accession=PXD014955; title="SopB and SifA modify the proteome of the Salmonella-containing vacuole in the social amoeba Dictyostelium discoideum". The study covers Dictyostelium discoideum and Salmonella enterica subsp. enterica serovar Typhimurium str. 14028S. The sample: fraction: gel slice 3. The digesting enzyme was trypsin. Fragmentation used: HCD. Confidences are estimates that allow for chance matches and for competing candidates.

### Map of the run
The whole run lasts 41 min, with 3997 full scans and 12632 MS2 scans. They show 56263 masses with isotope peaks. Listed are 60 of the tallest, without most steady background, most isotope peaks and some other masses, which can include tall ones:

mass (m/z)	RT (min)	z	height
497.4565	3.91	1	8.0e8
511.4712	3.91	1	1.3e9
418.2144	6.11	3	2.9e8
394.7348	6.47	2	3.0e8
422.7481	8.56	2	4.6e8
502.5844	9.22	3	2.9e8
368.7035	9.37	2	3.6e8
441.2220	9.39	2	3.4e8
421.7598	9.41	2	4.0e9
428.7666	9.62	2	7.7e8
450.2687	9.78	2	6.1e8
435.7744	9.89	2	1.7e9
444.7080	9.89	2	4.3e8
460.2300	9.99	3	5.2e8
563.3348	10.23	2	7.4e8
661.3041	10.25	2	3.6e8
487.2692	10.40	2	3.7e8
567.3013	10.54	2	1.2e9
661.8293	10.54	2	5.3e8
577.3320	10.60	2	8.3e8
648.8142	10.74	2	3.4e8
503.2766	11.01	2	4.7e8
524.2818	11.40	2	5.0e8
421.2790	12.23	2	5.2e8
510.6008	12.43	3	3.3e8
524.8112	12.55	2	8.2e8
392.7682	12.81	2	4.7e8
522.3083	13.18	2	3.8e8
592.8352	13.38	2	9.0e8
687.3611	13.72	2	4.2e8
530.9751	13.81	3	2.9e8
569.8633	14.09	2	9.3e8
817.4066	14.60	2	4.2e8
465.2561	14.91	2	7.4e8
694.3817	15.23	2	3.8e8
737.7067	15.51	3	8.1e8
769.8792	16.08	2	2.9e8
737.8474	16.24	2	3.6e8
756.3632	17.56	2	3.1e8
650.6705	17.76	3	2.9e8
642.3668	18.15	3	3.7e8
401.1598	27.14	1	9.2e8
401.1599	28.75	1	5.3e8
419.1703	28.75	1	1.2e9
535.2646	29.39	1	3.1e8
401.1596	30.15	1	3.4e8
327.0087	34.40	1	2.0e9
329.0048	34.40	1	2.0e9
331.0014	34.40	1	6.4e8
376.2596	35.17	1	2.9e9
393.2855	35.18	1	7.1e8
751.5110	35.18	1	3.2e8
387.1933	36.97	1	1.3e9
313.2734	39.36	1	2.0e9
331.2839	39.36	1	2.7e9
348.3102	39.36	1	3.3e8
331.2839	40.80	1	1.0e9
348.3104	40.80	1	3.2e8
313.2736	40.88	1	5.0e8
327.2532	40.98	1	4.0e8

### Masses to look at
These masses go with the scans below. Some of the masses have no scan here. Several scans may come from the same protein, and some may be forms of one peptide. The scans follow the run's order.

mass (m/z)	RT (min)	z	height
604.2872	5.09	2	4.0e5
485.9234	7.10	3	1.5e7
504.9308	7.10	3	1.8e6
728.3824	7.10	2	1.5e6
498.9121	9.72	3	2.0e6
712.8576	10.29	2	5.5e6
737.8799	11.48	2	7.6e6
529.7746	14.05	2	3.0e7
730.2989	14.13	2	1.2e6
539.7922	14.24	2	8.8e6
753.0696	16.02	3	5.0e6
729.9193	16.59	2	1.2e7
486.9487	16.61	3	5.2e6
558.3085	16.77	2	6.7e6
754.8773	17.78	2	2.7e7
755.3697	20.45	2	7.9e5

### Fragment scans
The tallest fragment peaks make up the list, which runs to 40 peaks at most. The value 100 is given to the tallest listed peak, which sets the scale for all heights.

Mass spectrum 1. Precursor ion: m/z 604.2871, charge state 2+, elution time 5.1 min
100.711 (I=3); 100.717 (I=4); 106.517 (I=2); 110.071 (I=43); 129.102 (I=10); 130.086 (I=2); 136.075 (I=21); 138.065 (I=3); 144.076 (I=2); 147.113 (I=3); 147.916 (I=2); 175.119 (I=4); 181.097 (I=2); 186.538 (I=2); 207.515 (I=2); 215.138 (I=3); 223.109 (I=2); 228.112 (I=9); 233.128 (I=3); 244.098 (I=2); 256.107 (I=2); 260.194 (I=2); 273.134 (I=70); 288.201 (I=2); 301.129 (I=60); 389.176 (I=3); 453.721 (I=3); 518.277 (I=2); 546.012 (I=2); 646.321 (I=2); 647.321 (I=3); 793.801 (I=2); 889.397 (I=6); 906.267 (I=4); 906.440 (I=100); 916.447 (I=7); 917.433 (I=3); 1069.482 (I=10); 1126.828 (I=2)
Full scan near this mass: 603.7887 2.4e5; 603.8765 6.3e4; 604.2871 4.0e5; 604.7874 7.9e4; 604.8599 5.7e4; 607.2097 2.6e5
Peptide matches:
  HYPYQTNGAR at M+1, very low, 35%
Source protein: Glutamate dehydrogenase 2 (glud2, Q54VI3), if the peptide is right
Annotated peaks:
906.440 y8
273.134 a2
301.129 b2
110.071 Imm-H
136.075 Imm-Y
175.119 y1
453.721 y8^2+
647.321 y6 13C
646.321 y6
518.277 y5

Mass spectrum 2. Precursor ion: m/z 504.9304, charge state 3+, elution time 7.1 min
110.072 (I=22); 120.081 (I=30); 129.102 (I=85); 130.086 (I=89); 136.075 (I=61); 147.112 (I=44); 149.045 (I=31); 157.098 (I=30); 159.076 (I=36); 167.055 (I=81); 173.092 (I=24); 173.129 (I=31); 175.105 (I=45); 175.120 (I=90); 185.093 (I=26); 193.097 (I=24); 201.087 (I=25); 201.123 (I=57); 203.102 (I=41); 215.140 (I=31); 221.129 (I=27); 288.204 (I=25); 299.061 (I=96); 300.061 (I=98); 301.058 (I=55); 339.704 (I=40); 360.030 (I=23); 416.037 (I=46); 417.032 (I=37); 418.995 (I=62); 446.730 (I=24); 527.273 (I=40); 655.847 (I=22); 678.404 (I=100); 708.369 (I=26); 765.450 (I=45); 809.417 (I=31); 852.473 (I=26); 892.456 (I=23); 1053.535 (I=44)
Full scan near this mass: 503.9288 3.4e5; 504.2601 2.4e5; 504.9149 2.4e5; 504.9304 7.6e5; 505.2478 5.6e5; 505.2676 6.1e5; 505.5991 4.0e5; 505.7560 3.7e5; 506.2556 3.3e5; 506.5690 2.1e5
Peptide matches:
  TTGTVSNSSPVH(cam)LR, medium, 70%
Source protein: Glutamate dehydrogenase 2 (glud2, Q54VI3), if the peptide is right
Annotated peaks:
678.404 y5
175.120 y1
175.105 a2
765.450 y6
1053.535 y9
203.102 b2
339.704 y5^2+
527.273 y9^2+
185.093 b2-H2O
852.473 y7
288.204 y2
655.847 y12^2+
110.072 Imm-H

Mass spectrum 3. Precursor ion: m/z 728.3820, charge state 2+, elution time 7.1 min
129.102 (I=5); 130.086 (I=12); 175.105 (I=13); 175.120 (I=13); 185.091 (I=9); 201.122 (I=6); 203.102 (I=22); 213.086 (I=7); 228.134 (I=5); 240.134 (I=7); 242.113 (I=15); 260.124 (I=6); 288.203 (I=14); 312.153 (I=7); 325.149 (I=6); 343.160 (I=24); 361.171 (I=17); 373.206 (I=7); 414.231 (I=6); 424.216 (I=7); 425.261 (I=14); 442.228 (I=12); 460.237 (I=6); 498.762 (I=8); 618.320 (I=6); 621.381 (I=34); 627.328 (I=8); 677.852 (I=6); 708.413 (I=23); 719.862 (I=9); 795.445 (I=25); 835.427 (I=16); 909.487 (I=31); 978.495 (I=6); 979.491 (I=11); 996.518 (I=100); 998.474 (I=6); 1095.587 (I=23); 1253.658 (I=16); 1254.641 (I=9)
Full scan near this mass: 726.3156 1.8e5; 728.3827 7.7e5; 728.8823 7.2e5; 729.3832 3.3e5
Peptide matches:
  TTGTVSNSSPVHLR, high, 99%
Source protein: Glutamate dehydrogenase 2 (glud2, Q54VI3)
Annotated peaks:
996.518 y9
621.381 y5
909.487 y8
795.445 y7
343.160 b4-H2O
708.413 y6
1095.587 y10
203.102 b2
361.171 b4
1253.658 y12
242.113 b3-H2O
288.203 y2
425.261 y3
175.120 y1
175.105 a2
442.228 b5-H2O
979.491 y9-NH3
185.091 b2-H2O
719.862 p-NH3^2+
627.328 y12^2+
498.762 y9^2+
677.852 y13^2+
260.124 b3
460.237 b5
201.122 int TV

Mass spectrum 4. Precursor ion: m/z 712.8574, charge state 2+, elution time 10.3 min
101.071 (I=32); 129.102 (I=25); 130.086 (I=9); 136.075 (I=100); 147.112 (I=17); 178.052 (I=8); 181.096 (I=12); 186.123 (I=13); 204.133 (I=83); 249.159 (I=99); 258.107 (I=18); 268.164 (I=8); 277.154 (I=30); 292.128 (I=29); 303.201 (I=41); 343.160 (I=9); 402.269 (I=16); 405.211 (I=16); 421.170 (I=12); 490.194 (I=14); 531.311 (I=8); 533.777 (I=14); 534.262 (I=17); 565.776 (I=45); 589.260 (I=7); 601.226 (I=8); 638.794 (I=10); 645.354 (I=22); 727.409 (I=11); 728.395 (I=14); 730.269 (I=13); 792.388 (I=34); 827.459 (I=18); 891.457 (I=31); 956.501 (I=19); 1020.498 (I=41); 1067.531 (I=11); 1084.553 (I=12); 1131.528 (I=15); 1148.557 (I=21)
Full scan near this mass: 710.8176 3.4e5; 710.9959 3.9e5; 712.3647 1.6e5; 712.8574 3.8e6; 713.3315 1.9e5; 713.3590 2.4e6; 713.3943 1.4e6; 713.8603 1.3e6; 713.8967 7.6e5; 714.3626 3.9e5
Peptide matches:
  IYQEVM(ox)NEVVGK, high, 99%
Source protein: Glutamate dehydrogenase 2 (glud2, Q54VI3)
Annotated peaks:
136.075 Imm-Y
249.159 a2
204.133 y2
565.776 y10-H2O^2+
303.201 y3
1020.498 y9
792.388 y7
101.071 Imm-Q
891.457 y8
277.154 b2
292.128 int YQ
129.102 y1-H2O
645.354 y6
1148.557 y10
956.501 y9-CH4SO
827.459 y8-CH4SO
258.107 int QE
147.112 y1
402.269 y4
405.211 b3
1131.528 y10-NH3
728.395 y7-CH4SO
490.194 int EVM(ox)N
186.123 y2-H2O
1084.553 y10-CH4SO
421.170 int YQE
130.086 y1-NH3
343.160 int NEV
531.311 y5

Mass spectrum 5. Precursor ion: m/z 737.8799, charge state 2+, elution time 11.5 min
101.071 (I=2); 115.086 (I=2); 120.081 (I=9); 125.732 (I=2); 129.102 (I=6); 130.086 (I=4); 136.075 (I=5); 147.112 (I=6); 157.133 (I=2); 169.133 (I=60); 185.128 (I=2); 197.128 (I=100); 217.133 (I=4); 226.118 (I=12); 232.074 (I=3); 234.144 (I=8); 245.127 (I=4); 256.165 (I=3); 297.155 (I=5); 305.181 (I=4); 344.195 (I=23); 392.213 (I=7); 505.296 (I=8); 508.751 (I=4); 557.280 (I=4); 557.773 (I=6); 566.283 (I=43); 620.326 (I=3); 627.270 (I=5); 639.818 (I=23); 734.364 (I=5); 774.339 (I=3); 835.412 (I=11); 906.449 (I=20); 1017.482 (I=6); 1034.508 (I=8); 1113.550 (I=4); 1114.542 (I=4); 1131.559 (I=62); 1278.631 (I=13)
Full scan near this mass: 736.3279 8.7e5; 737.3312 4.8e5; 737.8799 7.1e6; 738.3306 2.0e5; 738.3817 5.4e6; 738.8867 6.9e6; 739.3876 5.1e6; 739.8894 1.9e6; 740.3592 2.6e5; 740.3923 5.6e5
Peptide matches:
  PVFPQATNDLSASK, high, 99%
Source protein: Glutamate dehydrogenase 2 (glud2, Q54VI3)
Annotated peaks:
197.128 b2
1131.559 y11
169.133 a2
566.283 y11^2+
344.195 b3
639.818 y12^2+
906.449 y9
1278.631 y12
226.118 int PQ
835.412 y8
120.081 Imm-F
505.296 y5
234.144 y2
1034.508 y10
392.213 y4
147.112 y1
129.102 y1-H2O
557.773 y11-NH3^2+
1017.482 y10-NH3
297.155 int PQA
734.364 y7
627.270 int PQATND
305.181 y3
1114.542 y11-NH3
245.127 int FP
217.133 int FP-CO
508.751 y10-H2O^2+
557.280 y11-H2O^2+
1113.550 y11-H2O
130.086 y1-NH3
620.326 y6
101.071 Imm-Q

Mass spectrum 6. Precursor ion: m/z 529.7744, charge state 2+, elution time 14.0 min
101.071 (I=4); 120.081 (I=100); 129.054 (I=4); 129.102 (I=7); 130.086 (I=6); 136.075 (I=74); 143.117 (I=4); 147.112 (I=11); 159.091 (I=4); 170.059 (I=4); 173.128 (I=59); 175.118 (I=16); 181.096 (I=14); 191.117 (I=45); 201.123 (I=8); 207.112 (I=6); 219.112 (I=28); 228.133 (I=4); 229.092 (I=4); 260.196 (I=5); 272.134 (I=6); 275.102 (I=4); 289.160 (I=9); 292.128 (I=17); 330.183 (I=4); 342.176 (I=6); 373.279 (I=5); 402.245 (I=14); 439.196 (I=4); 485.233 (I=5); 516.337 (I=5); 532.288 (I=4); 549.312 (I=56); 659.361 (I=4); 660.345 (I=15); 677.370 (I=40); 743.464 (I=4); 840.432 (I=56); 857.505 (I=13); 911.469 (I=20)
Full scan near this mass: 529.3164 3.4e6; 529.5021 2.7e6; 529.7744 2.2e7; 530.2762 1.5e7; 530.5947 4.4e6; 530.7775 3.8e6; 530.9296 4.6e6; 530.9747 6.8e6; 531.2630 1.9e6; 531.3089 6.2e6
Peptide matches:
  FAYQFLNR, high, 99%
Source protein: Glutamate dehydrogenase 2 (glud2, Q54VI3)
Annotated peaks:
120.081 Imm-F
136.075 Imm-Y
840.432 y6
549.312 y4
191.117 a2
677.370 y5
219.112 b2
911.469 y7
292.128 int YQ
175.118 y1
660.345 y5-NH3
402.245 y3
289.160 y2
272.134 y2-NH3
228.133 int LN
532.288 y4-NH3
101.071 Imm-Q
439.196 int YQF

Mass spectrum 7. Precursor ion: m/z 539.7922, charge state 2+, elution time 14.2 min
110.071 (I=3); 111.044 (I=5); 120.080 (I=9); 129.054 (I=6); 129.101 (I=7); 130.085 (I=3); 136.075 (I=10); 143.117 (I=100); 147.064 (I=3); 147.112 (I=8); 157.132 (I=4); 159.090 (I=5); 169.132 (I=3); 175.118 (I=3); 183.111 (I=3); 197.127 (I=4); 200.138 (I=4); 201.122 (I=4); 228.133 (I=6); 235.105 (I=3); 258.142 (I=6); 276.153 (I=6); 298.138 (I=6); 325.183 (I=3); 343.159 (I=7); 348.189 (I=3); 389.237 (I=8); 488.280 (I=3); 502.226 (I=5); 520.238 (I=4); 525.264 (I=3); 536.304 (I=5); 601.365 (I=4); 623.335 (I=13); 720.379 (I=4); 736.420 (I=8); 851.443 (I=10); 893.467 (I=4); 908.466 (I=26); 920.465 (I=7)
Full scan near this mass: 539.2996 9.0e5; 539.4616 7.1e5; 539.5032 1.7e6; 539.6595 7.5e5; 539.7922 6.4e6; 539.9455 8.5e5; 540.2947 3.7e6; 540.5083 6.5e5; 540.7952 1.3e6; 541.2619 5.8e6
Peptide matches:
  (cam)-IGDISFIEK, fairly high, 85%
Source protein: Glutamate dehydrogenase 2 (glud2, Q54VI3)
Annotated peaks:
143.117 a1
908.466 y8
623.335 y5
851.443 y7
120.080 Imm-F
736.420 y6
147.112 y1
389.237 y3
129.101 y1-H2O
343.159 b3
276.153 y2
258.142 y2-H2O
228.133 b2
536.304 y4
201.122 int IS
200.138 a2
130.085 y1-NH3
348.189 int ISF
183.111 int IS-H2O
235.105 int SF
525.264 b5-H2O

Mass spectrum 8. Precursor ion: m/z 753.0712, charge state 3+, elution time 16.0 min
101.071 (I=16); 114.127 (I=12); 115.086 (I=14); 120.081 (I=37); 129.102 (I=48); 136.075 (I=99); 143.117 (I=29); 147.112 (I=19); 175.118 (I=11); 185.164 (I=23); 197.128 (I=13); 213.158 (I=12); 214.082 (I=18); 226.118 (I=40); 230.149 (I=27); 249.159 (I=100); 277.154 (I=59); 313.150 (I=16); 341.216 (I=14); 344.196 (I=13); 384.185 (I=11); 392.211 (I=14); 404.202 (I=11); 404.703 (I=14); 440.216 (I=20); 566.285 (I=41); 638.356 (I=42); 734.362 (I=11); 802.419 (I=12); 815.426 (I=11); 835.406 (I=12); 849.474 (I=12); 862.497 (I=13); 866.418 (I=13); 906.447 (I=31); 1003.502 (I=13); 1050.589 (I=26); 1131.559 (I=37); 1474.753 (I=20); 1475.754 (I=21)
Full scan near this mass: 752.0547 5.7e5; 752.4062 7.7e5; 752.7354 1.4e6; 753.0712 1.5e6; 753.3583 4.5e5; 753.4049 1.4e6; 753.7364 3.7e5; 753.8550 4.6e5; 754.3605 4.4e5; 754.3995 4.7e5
Peptide matches:
  LYYLTKPVFPQATNDLSASK at M+1, fairly high, 90%
Source protein: Glutamate dehydrogenase 2 (glud2, Q54VI3)
Annotated peaks:
249.159 a2
136.075 Imm-Y
277.154 b2
129.102 y1-H2O
566.285 y11^2+
226.118 int PQ
120.081 Imm-F
1131.559 y11
906.447 y9
230.149 int TK
1475.754 y14 13C
1474.753 y14
440.216 b3
147.112 y1
101.071 Imm-Q
392.211 y4
197.128 int PV
1003.502 b18-NH3^2+
344.196 int PVF
835.406 y8
734.362 y7

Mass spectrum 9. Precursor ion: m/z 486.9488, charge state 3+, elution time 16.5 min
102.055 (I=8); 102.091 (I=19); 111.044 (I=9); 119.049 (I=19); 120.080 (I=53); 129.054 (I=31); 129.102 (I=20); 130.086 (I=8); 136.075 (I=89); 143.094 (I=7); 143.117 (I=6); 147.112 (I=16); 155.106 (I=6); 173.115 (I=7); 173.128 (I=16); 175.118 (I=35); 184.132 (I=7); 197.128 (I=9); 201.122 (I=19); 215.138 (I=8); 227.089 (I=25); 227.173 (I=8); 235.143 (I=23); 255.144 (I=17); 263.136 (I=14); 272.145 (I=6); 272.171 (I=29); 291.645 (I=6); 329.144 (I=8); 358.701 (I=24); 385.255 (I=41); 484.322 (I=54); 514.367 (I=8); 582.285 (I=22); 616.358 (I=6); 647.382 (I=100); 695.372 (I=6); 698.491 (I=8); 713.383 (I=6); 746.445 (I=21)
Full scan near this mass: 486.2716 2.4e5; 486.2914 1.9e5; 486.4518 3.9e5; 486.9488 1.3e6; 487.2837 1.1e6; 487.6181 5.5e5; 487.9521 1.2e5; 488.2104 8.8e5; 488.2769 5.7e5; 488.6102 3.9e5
Peptide matches:
  IAEQASLVYVLPR, high, 99%
Source protein: Glutamate dehydrogenase 2 (glud2, Q54VI3)
Annotated peaks:
647.382 y5
136.075 Imm-Y
484.322 y4
385.255 y3
175.118 y1
272.171 y2
235.143 int VY-CO
582.285 b6-H2O
746.445 y6
201.122 int SL
255.144 y2-NH3
173.128 int SL-CO
263.136 int VY
329.144 int AEQ
102.055 Imm-E
695.372 b7-H2O
713.383 b7

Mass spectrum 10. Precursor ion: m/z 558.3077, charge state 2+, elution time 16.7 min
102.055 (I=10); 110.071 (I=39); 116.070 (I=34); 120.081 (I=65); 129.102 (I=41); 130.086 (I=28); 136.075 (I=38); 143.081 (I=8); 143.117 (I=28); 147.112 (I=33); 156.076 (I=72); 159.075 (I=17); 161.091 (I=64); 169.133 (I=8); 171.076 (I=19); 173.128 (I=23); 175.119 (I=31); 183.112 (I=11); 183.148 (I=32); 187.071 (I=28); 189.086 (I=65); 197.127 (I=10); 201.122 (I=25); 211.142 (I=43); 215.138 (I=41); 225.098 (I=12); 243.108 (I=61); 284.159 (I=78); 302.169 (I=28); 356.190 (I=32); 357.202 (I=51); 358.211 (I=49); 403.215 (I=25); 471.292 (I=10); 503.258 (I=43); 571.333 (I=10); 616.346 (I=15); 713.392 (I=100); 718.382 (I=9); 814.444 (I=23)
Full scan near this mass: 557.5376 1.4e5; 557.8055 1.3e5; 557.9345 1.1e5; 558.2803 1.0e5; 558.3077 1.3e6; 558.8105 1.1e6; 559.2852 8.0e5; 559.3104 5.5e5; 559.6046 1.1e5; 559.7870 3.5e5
Peptide matches:
  TSLTPLFLSH, high, 99%
Source protein: Glutamate dehydrogenase 2 (glud2, Q54VI3)
Annotated peaks:
713.392 y6
284.159 b3-H2O
156.076 y1
189.086 b2
120.081 Imm-F
161.091 a2
243.108 y2
357.202 y6^2+
358.211 int PLF
211.142 int PL
503.258 y4
215.138 int LT
110.071 Imm-H
183.148 int PL-CO
356.190 y3
302.169 b3
403.215 b4
201.122 int SL
814.444 y7
173.128 int SL-CO
171.076 b2-H2O
616.346 y5
225.098 y2-H2O
183.112 int SL-H2O
197.127 int LT-H2O
471.292 int PLFL

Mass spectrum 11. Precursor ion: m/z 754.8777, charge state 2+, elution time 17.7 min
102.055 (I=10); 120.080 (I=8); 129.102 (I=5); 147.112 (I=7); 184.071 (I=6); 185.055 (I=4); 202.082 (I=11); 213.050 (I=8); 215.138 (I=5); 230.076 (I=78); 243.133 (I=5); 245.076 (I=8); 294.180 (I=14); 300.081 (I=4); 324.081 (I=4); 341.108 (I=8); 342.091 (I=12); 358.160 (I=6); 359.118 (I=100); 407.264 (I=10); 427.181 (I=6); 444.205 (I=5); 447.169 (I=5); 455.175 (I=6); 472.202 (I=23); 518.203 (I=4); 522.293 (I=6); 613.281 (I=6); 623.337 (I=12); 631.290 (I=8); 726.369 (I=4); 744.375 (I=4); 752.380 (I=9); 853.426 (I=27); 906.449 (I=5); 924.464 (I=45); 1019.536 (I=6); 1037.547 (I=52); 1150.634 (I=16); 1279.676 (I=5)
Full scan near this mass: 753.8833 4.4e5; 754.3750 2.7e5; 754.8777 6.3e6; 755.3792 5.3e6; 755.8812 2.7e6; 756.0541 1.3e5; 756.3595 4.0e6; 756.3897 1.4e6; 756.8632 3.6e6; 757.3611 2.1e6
Peptide matches:
  NDEILATETDLFK, high, 99%
Source protein: Glutamate dehydrogenase 2 (glud2, Q54VI3)
Annotated peaks:
359.118 b3
230.076 b2
1037.547 y9
924.464 y8
853.426 y7
472.202 b4
1150.634 y10
294.180 y2
342.091 b3-NH3
623.337 y5
202.082 a2
102.055 Imm-E
407.264 y3
752.380 y6
213.050 b2-NH3
245.076 int DE
120.080 Imm-F
341.108 b3-H2O
147.112 y1
455.175 b4-NH3
1019.536 y9-H2O
522.293 y4
358.160 int DEI
129.102 y1-H2O
447.169 int TETD
1279.676 y11
444.205 a4
215.138 int EI-CO
906.449 y8-H2O
243.133 int EI

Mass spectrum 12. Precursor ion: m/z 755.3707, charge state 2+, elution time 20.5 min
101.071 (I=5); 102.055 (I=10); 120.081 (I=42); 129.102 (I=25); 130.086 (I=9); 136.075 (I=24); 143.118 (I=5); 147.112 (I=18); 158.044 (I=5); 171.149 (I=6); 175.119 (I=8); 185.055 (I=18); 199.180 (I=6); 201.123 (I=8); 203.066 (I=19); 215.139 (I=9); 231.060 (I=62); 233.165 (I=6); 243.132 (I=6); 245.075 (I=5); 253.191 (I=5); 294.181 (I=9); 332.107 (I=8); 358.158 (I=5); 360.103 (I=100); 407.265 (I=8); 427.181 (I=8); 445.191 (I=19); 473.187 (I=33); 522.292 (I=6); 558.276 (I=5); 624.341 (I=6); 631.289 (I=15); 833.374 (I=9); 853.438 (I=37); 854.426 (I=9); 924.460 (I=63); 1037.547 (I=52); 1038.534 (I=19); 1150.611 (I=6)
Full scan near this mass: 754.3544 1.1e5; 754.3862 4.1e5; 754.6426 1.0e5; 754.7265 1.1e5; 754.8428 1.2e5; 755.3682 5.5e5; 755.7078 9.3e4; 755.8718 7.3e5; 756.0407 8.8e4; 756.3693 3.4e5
Against scan 11, this peptide measures about 0.99 Da heavier. The peaks in common include scan 11's y1, y2, y3, y4, y7, y8 and y9. Shifted by that mass: that scan's b2 to 231.060, b3 to 360.103, b4 to 473.187.
Peptide matches:
  N(deam)DEILATETDLFK, high, 98%
Source protein: Glutamate dehydrogenase 2 (glud2, Q54VI3)
Annotated peaks:
360.103 b3
924.460 y8
231.060 b2
1037.547 y9
120.081 Imm-F
853.438 y7
473.187 b4
129.102 y1-H2O
203.066 a2
445.191 a4
147.112 y1
102.055 Imm-E
130.086 y1-NH3
215.139 int EI-CO
294.181 y2
407.265 y3
332.107 a3
243.132 int EI
522.292 y4
358.158 int DEI
245.075 int DE

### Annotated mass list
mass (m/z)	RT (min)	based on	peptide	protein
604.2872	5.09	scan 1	HYPYQTNGAR at M+1 (only a guess)	glud2, if the peptide is right
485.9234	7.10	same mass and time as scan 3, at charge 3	TTGTVSNSSPVHLR	glud2
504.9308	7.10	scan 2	TTGTVSNSSPVH(cam)LR (uncertain)	glud2, if the peptide is right
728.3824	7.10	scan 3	TTGTVSNSSPVHLR	glud2
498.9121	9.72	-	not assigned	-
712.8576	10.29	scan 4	IYQEVM(ox)NEVVGK	glud2
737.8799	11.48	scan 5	PVFPQATNDLSASK	glud2
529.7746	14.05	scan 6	FAYQFLNR	glud2
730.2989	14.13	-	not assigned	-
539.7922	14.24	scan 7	(cam)-IGDISFIEK	glud2
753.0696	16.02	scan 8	LYYLTKPVFPQATNDLSASK at M+1	glud2
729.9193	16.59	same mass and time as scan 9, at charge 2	IAEQASLVYVLPR	glud2
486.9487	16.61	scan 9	IAEQASLVYVLPR	glud2
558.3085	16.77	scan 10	TSLTPLFLSH	glud2
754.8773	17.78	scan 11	NDEILATETDLFK	glud2
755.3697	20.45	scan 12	N(deam)DEILATETDLFK	glud2

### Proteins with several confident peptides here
- Scans 3, 4, 5, 6, 7, 8, 9, 10, 11 and 12: 9 peptides of Glutamate dehydrogenase 2 (glud2, Q54VI3). These scans cover residues 191-246, 254-265, 344-366 and 382-389 of its 1042 residues. Scans 1 and 2 may belong here too.